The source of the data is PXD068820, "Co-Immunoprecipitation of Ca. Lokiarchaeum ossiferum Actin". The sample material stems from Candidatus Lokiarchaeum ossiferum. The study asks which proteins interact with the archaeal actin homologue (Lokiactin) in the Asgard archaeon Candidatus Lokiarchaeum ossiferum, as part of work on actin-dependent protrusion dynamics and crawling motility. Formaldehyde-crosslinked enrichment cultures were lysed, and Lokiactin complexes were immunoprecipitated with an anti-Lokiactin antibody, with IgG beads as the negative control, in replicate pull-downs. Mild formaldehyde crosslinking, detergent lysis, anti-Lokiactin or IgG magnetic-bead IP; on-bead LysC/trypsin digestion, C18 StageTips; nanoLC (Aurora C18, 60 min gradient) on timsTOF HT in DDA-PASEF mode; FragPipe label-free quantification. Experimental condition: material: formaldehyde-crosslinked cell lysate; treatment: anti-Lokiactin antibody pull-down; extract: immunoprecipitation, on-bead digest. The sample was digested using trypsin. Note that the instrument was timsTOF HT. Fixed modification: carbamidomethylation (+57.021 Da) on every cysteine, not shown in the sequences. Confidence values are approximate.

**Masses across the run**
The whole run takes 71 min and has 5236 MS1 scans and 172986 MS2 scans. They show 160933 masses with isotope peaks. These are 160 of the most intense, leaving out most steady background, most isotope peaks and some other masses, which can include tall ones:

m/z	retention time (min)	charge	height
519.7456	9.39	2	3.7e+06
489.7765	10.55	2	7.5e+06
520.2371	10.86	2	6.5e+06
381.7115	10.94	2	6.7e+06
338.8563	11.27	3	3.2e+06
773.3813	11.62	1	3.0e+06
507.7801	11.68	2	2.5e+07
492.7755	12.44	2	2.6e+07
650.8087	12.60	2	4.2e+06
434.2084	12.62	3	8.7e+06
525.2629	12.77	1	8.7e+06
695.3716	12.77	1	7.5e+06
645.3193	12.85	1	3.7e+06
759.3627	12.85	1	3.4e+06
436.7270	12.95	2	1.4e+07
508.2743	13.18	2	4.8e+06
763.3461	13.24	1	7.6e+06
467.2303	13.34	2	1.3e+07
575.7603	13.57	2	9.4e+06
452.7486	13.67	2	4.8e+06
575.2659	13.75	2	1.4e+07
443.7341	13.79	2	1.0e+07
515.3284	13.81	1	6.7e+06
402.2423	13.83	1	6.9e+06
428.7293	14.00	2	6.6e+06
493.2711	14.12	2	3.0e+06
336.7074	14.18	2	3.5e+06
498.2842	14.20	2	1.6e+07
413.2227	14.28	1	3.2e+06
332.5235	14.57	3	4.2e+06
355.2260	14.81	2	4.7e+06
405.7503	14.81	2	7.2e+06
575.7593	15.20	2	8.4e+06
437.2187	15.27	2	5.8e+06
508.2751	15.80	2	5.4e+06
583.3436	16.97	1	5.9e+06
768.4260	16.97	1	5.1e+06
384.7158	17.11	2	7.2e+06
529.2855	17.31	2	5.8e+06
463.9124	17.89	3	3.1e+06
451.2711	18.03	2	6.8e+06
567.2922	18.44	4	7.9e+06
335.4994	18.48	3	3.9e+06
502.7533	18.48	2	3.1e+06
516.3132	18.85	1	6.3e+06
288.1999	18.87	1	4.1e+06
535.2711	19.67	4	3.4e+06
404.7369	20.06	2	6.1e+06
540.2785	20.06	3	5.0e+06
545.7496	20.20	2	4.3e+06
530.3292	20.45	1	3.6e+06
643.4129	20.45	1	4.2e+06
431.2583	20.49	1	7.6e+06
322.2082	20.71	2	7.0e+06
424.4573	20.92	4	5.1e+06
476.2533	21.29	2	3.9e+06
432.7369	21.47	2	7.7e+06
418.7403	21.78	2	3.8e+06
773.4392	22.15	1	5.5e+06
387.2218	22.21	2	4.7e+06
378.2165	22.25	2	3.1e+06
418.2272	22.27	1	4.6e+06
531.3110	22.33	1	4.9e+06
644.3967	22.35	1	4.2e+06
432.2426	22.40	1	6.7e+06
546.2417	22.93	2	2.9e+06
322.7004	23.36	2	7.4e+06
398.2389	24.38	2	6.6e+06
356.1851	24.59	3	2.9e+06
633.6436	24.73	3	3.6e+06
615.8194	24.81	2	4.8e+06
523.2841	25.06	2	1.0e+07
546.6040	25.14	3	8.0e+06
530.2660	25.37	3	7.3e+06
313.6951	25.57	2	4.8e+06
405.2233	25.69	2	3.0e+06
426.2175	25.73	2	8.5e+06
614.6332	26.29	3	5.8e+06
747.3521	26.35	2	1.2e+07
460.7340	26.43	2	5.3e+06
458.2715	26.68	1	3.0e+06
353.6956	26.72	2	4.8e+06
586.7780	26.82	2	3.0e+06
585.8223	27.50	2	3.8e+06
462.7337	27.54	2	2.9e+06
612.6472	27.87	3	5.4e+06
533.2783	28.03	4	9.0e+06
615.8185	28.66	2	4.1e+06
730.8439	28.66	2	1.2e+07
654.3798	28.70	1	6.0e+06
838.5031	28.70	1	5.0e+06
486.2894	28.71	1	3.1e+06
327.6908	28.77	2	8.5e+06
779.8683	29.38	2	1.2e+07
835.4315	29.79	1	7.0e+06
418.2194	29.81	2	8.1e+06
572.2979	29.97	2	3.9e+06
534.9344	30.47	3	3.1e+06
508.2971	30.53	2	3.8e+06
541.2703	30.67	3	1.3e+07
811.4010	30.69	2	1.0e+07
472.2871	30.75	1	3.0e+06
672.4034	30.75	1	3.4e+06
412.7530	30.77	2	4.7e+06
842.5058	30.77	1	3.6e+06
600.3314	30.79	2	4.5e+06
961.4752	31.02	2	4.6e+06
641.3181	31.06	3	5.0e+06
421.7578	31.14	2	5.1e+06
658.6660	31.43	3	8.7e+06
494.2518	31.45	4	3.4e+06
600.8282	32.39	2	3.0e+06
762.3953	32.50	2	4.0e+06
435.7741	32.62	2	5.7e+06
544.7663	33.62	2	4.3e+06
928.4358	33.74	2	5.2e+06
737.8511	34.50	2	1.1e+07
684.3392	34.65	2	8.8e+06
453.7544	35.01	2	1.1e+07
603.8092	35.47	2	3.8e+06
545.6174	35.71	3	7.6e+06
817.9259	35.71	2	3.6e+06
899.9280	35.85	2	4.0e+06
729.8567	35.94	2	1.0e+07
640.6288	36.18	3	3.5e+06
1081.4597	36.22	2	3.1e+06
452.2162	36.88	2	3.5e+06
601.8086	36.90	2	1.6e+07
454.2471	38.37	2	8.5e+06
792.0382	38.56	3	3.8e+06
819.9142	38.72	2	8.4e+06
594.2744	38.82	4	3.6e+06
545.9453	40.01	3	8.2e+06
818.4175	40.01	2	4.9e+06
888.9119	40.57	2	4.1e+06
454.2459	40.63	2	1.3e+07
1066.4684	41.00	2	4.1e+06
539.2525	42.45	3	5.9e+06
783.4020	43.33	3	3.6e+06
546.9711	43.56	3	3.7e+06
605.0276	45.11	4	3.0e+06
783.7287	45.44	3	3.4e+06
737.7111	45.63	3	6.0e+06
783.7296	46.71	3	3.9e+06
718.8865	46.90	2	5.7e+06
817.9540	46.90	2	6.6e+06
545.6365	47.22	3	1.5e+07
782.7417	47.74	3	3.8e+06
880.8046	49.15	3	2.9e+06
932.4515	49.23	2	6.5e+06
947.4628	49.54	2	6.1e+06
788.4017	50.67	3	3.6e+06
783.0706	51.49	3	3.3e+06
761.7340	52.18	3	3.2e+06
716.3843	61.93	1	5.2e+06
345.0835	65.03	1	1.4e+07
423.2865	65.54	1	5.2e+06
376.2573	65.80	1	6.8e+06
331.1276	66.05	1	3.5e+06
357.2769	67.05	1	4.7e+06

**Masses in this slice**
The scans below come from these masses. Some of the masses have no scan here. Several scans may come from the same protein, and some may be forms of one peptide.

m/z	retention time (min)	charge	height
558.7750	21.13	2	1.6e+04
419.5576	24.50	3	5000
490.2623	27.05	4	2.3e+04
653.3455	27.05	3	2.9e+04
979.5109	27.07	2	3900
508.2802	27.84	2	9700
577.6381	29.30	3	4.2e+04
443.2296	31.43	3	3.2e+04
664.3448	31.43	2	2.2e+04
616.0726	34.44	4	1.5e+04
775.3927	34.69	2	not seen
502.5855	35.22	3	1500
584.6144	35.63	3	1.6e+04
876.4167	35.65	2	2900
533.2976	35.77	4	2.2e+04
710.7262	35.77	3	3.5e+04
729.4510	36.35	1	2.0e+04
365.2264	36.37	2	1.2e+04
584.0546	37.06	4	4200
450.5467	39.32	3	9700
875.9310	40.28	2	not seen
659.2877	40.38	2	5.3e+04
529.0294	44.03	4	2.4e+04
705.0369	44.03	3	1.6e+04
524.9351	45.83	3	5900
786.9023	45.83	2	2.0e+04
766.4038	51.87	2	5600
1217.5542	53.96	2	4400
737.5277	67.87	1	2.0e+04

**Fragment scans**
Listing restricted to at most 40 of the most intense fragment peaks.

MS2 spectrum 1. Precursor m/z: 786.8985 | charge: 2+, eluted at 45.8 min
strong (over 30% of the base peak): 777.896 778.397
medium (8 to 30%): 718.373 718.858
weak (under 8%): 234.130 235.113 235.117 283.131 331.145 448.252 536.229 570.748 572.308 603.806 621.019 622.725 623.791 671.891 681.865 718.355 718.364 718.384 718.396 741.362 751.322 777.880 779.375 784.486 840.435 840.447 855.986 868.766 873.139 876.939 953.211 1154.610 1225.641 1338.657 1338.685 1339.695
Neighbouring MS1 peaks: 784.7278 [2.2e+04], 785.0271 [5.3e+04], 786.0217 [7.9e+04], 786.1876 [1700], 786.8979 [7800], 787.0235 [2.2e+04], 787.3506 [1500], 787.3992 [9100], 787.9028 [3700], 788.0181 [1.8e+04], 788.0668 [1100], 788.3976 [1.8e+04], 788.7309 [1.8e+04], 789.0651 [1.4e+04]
Assignment: HPNADVVVNFASFR
Probability: 90%
Source protein: ATP citrate synthase (NEF87_000072, A0ABY6HJT3)
Peak identities: 235.117 is b2, 331.145 is b3-H2O, 603.806 is y11-H2O++, 718.373 is y13++, 741.362 is y6, 777.896 is precursor-H2O++, 778.397 is precursor-NH3++, 840.435 is y7, 1338.685 is y12, 1339.695 is y12 isotope

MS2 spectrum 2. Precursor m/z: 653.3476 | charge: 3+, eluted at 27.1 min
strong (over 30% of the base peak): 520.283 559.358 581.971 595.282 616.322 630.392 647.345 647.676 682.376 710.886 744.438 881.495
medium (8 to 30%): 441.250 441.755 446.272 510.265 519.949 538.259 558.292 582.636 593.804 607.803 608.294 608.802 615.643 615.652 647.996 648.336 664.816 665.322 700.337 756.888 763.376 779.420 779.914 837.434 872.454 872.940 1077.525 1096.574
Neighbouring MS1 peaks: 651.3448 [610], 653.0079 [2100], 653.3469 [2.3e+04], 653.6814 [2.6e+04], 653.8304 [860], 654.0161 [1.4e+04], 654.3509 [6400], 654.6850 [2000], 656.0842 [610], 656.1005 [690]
Assignment: LTADHGPAVSGAHNAIVTAR
Probability: 99%
Source protein: ATP citrate synthase (NEF87_000072, A0ABY6HJT3)
Peak identities: 441.250 is y8++, 441.755 is y8++ isotope, 446.272 is y4, 510.265 is a5, 538.259 is b5, 558.292 is y17+++, 559.358 is y5, 581.971 is y18+++, 595.282 is b6, 607.803 is b13++, 615.652 is y19+++, 630.392 is y6, 647.345 is precursor-H2O+++, 647.676 is precursor-NH3+++, 664.816 is b14++, 665.322 is b14++ isotope, 682.376 is y14++, 700.337 is b15++, 710.886 is y15++, 744.438 is y7, 756.888 is b16++, 763.376 is b8, 779.420 is y16++, 872.454 is y18++, 881.495 is y8, 1077.525 is b12, 1096.574 is y11

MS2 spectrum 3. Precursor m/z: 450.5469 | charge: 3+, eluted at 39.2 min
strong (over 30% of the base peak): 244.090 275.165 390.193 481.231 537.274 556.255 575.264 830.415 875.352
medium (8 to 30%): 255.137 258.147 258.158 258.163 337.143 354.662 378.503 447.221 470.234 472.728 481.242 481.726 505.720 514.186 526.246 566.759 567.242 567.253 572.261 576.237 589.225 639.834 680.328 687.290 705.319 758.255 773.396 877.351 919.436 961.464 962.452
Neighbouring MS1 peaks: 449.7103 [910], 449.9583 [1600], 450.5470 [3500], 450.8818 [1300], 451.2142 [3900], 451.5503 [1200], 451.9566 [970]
Assignment: SIGMMGHVFDQK
Probability: 99%
Source protein: ATP citrate synthase (NEF87_000072, A0ABY6HJT3)
Peak identities: 258.147 is b3, 390.193 is y3, 472.728 is y8-NH3++, 481.231 is y8++, 537.274 is y4, 566.759 is y10-NH3++, 575.264 is y10++, 773.396 is y6, 830.415 is y7, 961.464 is y8

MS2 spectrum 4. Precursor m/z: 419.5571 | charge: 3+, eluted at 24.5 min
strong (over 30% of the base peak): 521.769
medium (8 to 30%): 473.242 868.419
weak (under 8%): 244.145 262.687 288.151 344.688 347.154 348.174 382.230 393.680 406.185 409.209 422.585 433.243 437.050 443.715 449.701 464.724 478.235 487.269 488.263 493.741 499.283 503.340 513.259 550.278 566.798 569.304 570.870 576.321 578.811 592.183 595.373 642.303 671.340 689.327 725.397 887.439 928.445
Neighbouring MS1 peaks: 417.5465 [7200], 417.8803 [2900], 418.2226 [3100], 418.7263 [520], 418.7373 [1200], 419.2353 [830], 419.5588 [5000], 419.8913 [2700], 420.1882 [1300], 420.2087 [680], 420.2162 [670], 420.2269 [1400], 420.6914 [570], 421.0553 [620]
Assignment: TLPQEIREDR
Probability: 99%
Source protein: 30S ribosomal protein S4 (NEF87_004553, A0ABY6HXL4)
Peak identities: 288.151 is y4++, 344.688 is y5++, 409.209 is y6++, 464.724 is y7-NH3++, 473.242 is y7++, 513.259 is y8-NH3++, 521.769 is y8++, 569.304 is y9-H2O++, 671.340 is y5-NH3, 928.445 is y7-NH3

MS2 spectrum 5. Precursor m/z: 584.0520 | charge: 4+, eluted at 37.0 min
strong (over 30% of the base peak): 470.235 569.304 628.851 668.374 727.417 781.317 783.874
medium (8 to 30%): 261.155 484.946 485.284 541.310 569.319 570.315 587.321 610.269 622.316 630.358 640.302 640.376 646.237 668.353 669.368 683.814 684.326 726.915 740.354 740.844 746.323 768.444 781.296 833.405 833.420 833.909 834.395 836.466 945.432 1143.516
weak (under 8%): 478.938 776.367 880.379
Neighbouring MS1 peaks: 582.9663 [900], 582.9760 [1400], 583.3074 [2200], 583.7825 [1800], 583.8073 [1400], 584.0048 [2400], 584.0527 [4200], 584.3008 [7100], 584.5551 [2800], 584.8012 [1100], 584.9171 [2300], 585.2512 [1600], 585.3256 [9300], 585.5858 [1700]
Assignment: RPTDVVVSISDDRGDVPTYNK
Probability: 90%
Source protein: ATP citrate synthase (NEF87_000072, A0ABY6HJT3)
Peak identities: 261.155 is y2, 470.235 is b4, 541.310 is a5, 569.304 is b5, 622.316 is y5, 640.302 is y11++, 640.376 is a6, 668.374 is b6, 683.814 is y12++, 740.354 is y13++, 783.874 is y14++, 833.405 is y15++, 833.909 is y15++ isotope, 836.466 is b8-H2O

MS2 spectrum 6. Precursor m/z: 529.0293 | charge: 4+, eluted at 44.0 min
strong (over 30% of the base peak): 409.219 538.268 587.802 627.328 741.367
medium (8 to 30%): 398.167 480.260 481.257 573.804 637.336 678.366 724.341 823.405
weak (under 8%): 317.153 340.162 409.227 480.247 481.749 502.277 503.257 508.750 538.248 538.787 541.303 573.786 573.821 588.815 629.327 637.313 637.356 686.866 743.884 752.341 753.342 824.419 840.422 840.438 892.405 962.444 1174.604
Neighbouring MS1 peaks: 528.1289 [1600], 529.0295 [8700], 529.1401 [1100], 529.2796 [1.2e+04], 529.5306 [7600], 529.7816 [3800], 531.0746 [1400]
Assignment: LAAERHPNADVVVNFASFR
Probability: 99%
Source protein: ATP citrate synthase (NEF87_000072, A0ABY6HJT3)
Peak identities: 398.167 is int PNAD, 409.219 is y3, 480.260 is y4, 538.268 is b10++, 541.303 is b5, 587.802 is b11++, 627.328 is y5, 637.336 is b12++, 678.366 is b6, 686.866 is b13++, 724.341 is y6-NH3, 741.367 is y6, 743.884 is b14++, 823.405 is y7-NH3, 840.438 is y7, 1174.604 is b11

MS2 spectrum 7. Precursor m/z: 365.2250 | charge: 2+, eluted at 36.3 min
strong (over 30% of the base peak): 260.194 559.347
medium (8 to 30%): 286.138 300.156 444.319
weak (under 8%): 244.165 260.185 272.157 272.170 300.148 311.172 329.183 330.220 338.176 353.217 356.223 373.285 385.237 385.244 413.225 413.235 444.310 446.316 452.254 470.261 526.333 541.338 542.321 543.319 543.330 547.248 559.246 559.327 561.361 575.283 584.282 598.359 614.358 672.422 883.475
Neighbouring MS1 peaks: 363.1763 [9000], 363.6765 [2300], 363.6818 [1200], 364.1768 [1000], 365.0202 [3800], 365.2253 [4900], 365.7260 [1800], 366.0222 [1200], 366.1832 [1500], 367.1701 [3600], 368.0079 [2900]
Assignment: GLDAIIK
Probability: 98%
Source protein: ATP citrate synthase (NEF87_000072, A0ABY6HJT3)
Peak identities: 260.194 is y2, 286.138 is b3, 300.156 is int LDA, 356.223 is precursor-H2O++, 373.285 is y3, 444.319 is y4, 452.254 is b5-H2O, 470.261 is b5, 541.338 is y5-H2O, 542.321 is y5-NH3, 559.347 is y5, 672.422 is y6

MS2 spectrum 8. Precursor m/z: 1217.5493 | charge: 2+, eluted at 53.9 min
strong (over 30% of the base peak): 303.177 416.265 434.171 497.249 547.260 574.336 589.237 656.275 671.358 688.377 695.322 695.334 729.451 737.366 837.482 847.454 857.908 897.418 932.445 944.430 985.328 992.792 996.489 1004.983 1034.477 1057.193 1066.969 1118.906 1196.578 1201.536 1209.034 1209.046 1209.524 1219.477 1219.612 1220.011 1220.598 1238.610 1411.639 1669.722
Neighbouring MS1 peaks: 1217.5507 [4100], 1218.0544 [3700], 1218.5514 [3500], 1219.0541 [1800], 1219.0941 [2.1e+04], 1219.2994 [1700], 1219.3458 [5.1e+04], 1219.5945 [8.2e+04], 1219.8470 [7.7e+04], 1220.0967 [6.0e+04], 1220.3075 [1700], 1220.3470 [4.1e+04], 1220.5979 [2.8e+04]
Assignment: GDNFIFACVNNEAYMNTGIQR
Probability: 90%
Source protein: Pyruvate synthase subunit PorB (NEF87_002288, A0ABY6HR71)
Peak identities: 303.177 is y2, 416.265 is y3, 434.171 is b4, 547.260 is b5, 574.336 is y5, 671.358 is y6-NH3, 688.377 is y6, 944.430 is y16++, 1209.034 is precursor-NH3++, 1669.722 is y14

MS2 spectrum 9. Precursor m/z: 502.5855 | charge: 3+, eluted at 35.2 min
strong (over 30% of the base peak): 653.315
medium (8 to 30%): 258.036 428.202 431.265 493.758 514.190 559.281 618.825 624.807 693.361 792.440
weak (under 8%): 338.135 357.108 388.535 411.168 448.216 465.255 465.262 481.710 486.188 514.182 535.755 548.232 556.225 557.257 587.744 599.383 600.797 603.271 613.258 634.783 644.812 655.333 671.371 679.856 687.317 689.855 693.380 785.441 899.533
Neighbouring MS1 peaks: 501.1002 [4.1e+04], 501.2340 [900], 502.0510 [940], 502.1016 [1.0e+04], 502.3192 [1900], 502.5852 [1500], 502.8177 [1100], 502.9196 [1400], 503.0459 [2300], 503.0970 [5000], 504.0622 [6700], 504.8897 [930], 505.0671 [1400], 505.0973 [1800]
Assignment: SIGMMGHVFDQKR
Probability: 99%
Source protein: ATP citrate synthase (NEF87_000072, A0ABY6HJT3)
Peak identities: 431.265 is y3, 465.255 is y7++, 493.758 is y8++, 559.281 is y9++, 624.807 is y10++, 644.812 is y11-NH3++, 653.315 is y11++, 693.361 is y5, 792.440 is y6

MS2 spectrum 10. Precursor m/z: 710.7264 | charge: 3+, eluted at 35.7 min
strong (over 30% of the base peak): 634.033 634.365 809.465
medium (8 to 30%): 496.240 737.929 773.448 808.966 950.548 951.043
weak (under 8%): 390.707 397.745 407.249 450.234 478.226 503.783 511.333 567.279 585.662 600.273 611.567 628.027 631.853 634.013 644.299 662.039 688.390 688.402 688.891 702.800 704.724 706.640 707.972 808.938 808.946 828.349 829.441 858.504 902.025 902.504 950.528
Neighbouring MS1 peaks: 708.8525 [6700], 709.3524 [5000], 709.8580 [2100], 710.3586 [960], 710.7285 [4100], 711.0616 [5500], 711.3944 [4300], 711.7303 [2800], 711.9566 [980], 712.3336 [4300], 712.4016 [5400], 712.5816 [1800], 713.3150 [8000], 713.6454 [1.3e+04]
Assignment: ETPSVAAVIRPTQGPAVATHK
Probability: 90%
Source protein: ATP citrate synthase (NEF87_000072, A0ABY6HJT3)
Peak identities: 496.240 is b5-H2O, 503.783 is b10-H2O++, 567.279 is b6-H2O, 631.853 is y12++, 634.033 is y19+++, 634.365 is y19+++ isotope, 688.390 is y13++, 688.891 is y13++ isotope, 704.724 is precursor-H2O+++, 737.929 is y14++, 773.448 is y15++, 808.966 is y16++, 809.465 is y16++ isotope, 829.441 is b17-NH3++, 858.504 is y17++, 902.025 is y18++, 950.548 is y19++, 951.043 is y19++ isotope

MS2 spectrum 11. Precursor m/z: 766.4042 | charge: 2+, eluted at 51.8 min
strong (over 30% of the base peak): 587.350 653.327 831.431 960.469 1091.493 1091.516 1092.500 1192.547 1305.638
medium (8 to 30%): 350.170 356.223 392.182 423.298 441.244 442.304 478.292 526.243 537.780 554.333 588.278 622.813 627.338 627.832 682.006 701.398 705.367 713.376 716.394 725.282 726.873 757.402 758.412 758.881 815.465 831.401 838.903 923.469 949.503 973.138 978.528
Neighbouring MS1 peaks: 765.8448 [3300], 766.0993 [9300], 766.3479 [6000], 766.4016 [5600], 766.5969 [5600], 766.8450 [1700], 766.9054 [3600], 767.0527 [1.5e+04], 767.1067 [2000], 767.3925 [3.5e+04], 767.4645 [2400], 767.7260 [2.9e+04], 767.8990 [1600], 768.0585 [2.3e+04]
Assignment: LLLTMEDEGLIER
Probability: 99%
Source protein: 30S ribosomal protein S25e (NEF87_000159, A0ABY6HN06)
Peak identities: 423.298 is b4-H2O, 554.333 is b5-H2O, 587.350 is y5, 653.327 is y11++, 701.398 is b6, 716.394 is y6, 757.402 is precursor-H2O++, 831.431 is y7, 960.469 is y8, 1091.493 is y9, 1092.500 is y9 isotope, 1192.547 is y10, 1305.638 is y11

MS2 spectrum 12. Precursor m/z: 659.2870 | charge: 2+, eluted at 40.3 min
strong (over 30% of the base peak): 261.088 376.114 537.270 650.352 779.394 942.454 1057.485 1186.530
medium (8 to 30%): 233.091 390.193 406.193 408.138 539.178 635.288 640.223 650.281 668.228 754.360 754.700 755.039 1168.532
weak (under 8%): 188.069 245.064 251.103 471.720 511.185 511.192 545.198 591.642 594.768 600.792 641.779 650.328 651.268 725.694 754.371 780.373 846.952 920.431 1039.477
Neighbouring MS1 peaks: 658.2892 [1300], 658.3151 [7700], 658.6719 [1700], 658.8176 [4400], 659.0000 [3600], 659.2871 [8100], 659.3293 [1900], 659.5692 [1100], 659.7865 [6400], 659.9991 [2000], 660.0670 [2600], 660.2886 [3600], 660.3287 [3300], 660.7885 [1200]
Assignment: MEDYELFNEK
Probability: 99%
Source protein: ATP citrate synthase (NEF87_000072, A0ABY6HJT3)
Peak identities: 261.088 is b2, 376.114 is b3, 390.193 is y3, 408.138 is int EDY, 511.185 is a4, 537.270 is y4, 539.178 is b4, 650.281 is precursor-H2O++, 650.352 is y5, 668.228 is b5, 779.394 is y6, 942.454 is y7, 1039.477 is y8-H2O, 1057.485 is y8, 1168.532 is y9-H2O, 1186.530 is y9

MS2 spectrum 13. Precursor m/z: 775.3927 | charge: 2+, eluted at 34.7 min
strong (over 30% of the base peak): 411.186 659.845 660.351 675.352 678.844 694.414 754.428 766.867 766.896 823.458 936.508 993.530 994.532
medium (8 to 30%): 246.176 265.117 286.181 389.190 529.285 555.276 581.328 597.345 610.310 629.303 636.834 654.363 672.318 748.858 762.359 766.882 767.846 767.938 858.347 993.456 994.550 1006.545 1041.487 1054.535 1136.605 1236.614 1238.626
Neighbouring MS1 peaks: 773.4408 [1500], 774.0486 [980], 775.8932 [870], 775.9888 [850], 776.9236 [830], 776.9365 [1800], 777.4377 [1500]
Assignment: EAIDQGNQIYTAVK
Probability: 90%
Source protein: Dihydrolipoyl dehydrogenase (NEF87_000297, A0ABY6HKF8)
Peak identities: 246.176 is y2, 411.186 is b4-H2O, 581.328 is y5, 675.352 is y12++, 694.414 is y6, 766.882 is precursor-NH3++, 936.508 is y8, 993.530 is y9, 994.532 is y9 isotope, 1236.614 is y11

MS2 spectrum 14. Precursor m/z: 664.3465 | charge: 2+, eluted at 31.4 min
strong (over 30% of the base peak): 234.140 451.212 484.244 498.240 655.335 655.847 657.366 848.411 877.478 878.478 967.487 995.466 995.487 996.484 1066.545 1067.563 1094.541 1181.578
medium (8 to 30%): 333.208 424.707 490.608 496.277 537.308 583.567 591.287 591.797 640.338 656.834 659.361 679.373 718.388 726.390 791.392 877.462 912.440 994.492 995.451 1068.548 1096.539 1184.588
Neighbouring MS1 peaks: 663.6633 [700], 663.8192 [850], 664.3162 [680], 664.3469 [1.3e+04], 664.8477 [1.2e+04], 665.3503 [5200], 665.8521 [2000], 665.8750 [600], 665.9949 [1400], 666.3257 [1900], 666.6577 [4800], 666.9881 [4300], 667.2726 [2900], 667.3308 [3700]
Assignment: MYRPGSVGFVSK
Probability: 99%
Source protein: ATP citrate synthase (NEF87_000072, A0ABY6HJT3)
Peak identities: 234.140 is y2, 333.208 is y3, 424.707 is b8++, 451.212 is b3, 498.240 is b9++, 537.308 is y5, 591.287 is b11++, 655.335 is precursor-H2O++, 791.392 is b7, 848.411 is b8, 877.478 is y9, 878.478 is y9 isotope, 967.487 is a9, 995.487 is b9, 996.484 is b9 isotope, 1066.545 is a10, 1094.541 is b10, 1181.578 is b11

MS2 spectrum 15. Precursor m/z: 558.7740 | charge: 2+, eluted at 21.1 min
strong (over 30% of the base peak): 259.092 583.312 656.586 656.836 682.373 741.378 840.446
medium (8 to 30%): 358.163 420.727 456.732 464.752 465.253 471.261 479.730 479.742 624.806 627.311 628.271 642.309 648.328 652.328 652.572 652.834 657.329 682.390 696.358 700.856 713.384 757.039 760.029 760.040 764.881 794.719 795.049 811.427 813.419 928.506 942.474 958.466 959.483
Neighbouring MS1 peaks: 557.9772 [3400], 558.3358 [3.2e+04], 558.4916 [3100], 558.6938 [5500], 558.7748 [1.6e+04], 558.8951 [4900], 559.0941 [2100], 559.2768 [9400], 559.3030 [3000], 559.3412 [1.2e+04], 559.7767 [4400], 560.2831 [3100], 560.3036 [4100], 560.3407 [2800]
Assignment: SAPKEEVVEE
Probability: 90%
Source protein: 30S ribosomal protein S4 (NEF87_004553, A0ABY6HXL4)
Peak identities: 259.092 is y2-H2O, 358.163 is y3-H2O, 420.727 is b8++, 479.742 is y8++, 583.312 is int PKEEV, 642.309 is b6, 682.373 is int PKEEVV, 713.384 is a7, 741.378 is b7, 840.446 is b8, 958.466 is y8

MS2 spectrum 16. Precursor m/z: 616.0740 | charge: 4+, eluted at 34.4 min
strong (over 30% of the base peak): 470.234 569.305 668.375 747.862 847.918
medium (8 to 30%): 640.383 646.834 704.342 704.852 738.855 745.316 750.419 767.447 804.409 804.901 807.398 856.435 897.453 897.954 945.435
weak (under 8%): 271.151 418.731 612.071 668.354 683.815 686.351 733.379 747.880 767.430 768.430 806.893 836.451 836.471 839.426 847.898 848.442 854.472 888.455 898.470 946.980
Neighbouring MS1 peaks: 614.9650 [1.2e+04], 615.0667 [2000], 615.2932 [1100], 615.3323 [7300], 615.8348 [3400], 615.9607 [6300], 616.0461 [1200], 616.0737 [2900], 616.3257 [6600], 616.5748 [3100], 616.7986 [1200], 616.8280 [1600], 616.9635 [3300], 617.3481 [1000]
Against scan 5, the neutral mass is about 128.09 Da heavier. Recurring here: that scan's b4, b5 and b6. Shifted by that mass, divided by the ion's charge: that scan's y5 to 750.419 (y6 here), y11++ to 704.342 (y12++ here), y12++ to 747.862 (y13++ here), y13++ to 804.409 (y14++ here), y14++ to 847.918 (y15++ here).
Assignment: RPTDVVVSISDDRGDVPTYNKK
Probability: 90%
Source protein: ATP citrate synthase (NEF87_000072, A0ABY6HJT3)
Peak identities: 418.731 is b8-H2O++, 470.234 is b4, 569.305 is b5, 646.834 is y11++, 668.375 is b6, 704.342 is y12++, 733.379 is y6-NH3, 738.855 is y13-H2O++, 747.862 is y13++, 750.419 is y6, 767.447 is b7, 804.409 is y14++, 806.893 is b15++, 807.398 is b15++ isotope, 836.471 is b8-H2O, 847.918 is y15++, 854.472 is b8, 856.435 is b16++, 888.455 is y16-H2O++, 897.453 is y16++, 897.954 is y16++ isotope, 946.980 is y17++

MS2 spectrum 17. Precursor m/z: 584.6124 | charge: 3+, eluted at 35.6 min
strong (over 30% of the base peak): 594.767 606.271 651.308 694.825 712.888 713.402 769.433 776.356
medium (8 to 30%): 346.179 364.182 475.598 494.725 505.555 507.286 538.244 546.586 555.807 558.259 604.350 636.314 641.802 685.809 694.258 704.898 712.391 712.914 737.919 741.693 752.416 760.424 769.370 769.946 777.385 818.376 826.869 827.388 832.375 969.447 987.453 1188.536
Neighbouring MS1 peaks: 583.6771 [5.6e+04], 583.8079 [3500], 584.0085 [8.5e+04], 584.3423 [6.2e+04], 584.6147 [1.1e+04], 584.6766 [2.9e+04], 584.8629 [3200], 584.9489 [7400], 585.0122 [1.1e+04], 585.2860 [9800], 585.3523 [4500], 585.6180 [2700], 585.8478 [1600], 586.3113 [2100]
Assignment: VTYSINSPFHEDQSK
Probability: 99%
Source protein: 30S ribosomal protein S4 (NEF87_004553, A0ABY6HXL4)
Peak identities: 346.179 is b3-H2O, 364.182 is b3, 594.767 is y10++, 606.271 is y5, 651.308 is y11++, 694.825 is y12++, 776.356 is y13++, 969.447 is y8-H2O, 987.453 is y8, 1188.536 is y10

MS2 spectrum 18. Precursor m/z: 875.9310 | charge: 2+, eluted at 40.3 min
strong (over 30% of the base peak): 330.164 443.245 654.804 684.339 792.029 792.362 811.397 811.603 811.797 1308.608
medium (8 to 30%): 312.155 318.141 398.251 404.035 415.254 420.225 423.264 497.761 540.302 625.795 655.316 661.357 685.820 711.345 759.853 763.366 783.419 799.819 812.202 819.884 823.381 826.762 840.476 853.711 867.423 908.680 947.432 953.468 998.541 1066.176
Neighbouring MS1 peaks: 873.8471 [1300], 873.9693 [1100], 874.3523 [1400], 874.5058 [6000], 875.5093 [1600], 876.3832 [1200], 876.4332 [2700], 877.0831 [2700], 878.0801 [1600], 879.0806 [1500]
Assignment: ISELPEEEYIQSGTR
Probability: 90%
Source protein: Pyruvate synthase subunit PorB (NEF87_002288, A0ABY6HR71)
Peak identities: 312.155 is b3-H2O, 330.164 is b3, 415.254 is a4, 420.225 is y4, 443.245 is b4, 540.302 is b5, 654.804 is y11++, 661.357 is y6, 711.345 is y12++, 867.423 is precursor-NH3++, 953.468 is y8, 1308.608 is y11

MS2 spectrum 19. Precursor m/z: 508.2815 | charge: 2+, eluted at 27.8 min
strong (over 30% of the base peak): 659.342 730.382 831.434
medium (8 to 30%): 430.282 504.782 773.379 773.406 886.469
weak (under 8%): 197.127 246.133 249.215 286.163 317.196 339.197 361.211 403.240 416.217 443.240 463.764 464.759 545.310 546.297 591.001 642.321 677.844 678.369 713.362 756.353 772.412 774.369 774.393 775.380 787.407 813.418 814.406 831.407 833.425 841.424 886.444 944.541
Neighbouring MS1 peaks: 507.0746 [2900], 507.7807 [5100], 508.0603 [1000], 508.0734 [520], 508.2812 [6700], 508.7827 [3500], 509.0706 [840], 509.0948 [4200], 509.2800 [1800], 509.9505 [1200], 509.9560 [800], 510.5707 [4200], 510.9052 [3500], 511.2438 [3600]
Assignment: AITANDLAAR
Probability: 99%
Source protein: 30S ribosomal protein S25e (NEF87_000159, A0ABY6HN06)
Peak identities: 317.196 is y3, 339.197 is b4-H2O, 416.217 is y8++, 430.282 is y4, 463.764 is y9-H2O++, 545.310 is y5, 642.321 is y6-NH3, 659.342 is y6, 713.362 is y7-NH3, 730.382 is y7, 813.418 is y8-H2O, 814.406 is y8-NH3, 831.434 is y8

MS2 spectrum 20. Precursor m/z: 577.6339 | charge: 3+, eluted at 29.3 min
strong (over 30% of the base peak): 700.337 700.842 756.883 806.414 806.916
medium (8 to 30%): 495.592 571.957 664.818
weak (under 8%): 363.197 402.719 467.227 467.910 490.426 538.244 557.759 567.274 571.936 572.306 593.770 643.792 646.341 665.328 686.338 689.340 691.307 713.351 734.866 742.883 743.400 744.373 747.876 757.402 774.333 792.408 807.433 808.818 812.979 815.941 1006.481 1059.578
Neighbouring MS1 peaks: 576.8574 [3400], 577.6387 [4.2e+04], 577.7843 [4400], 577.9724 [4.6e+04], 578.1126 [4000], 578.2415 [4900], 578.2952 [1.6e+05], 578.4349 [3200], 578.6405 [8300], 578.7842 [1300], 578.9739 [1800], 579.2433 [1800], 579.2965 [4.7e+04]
Assignment: unassigned

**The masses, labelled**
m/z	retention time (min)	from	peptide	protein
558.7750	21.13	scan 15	SAPKEEVVEE	30S ribosomal protein S4 (A0ABY6HXL4)
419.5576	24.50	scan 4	TLPQEIREDR	30S ribosomal protein S4 (A0ABY6HXL4)
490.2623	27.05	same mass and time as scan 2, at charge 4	LTADHGPAVSGAHNAIVTAR	ATP citrate synthase (A0ABY6HJT3)
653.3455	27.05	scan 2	LTADHGPAVSGAHNAIVTAR	ATP citrate synthase (A0ABY6HJT3)
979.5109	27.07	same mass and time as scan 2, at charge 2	LTADHGPAVSGAHNAIVTAR	ATP citrate synthase (A0ABY6HJT3)
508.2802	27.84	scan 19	AITANDLAAR	30S ribosomal protein S25e (A0ABY6HN06)
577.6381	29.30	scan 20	not assigned	-
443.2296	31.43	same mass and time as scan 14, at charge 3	MYRPGSVGFVSK	ATP citrate synthase (A0ABY6HJT3)
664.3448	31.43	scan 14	MYRPGSVGFVSK	ATP citrate synthase (A0ABY6HJT3)
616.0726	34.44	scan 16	RPTDVVVSISDDRGDVPTYNKK	ATP citrate synthase (A0ABY6HJT3)
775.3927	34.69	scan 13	EAIDQGNQIYTAVK	Dihydrolipoyl dehydrogenase (A0ABY6HKF8)
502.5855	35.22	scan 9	SIGMMGHVFDQKR	ATP citrate synthase (A0ABY6HJT3)
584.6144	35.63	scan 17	VTYSINSPFHEDQSK	30S ribosomal protein S4 (A0ABY6HXL4)
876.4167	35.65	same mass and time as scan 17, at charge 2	VTYSINSPFHEDQSK	30S ribosomal protein S4 (A0ABY6HXL4)
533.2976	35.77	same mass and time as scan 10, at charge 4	ETPSVAAVIRPTQGPAVATHK	ATP citrate synthase (A0ABY6HJT3)
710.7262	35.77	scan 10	ETPSVAAVIRPTQGPAVATHK	ATP citrate synthase (A0ABY6HJT3)
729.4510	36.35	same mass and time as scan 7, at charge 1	GLDAIIK	ATP citrate synthase (A0ABY6HJT3)
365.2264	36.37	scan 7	GLDAIIK	ATP citrate synthase (A0ABY6HJT3)
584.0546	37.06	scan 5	RPTDVVVSISDDRGDVPTYNK	ATP citrate synthase (A0ABY6HJT3)
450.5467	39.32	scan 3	SIGMMGHVFDQK	ATP citrate synthase (A0ABY6HJT3)
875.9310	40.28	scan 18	ISELPEEEYIQSGTR	Pyruvate synthase subunit PorB (A0ABY6HR71)
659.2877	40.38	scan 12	MEDYELFNEK	ATP citrate synthase (A0ABY6HJT3)
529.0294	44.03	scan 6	LAAERHPNADVVVNFASFR	ATP citrate synthase (A0ABY6HJT3)
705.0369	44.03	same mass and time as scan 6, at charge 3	LAAERHPNADVVVNFASFR	ATP citrate synthase (A0ABY6HJT3)
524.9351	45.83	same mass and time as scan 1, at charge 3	HPNADVVVNFASFR	ATP citrate synthase (A0ABY6HJT3)
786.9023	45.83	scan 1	HPNADVVVNFASFR	ATP citrate synthase (A0ABY6HJT3)
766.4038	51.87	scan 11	LLLTMEDEGLIER	30S ribosomal protein S25e (A0ABY6HN06)
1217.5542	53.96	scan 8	GDNFIFACVNNEAYMNTGIQR	Pyruvate synthase subunit PorB (A0ABY6HR71)
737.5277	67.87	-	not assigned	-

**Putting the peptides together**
- Scans 1, 2, 3, 5, 6, 7, 9, 10, 12, 14 and 16: 11 peptides of ATP citrate synthase (NEF87_000072, A0ABY6HJT3). These scans cover residues 1-10, 36-56, 74-92, 167-178, 352-380, 412-431 and 582-594 of its 610 residues.
- Scans 4, 15 and 17: 3 peptides of 30S ribosomal protein S4 (NEF87_004553, A0ABY6HXL4). These scans cover residues 60-69, 150-164 and 171-180 of its 180 residues.
- Scans 8 and 18: 2 peptides of Pyruvate synthase subunit PorB (NEF87_002288, A0ABY6HR71). These scans cover residues 5-19 and 120-140 of its 307 residues.
- Scans 11 and 19: 2 peptides of 30S ribosomal protein S25e (NEF87_000159, A0ABY6HN06). These scans cover residues 71-80 and 91-103 of its 117 residues.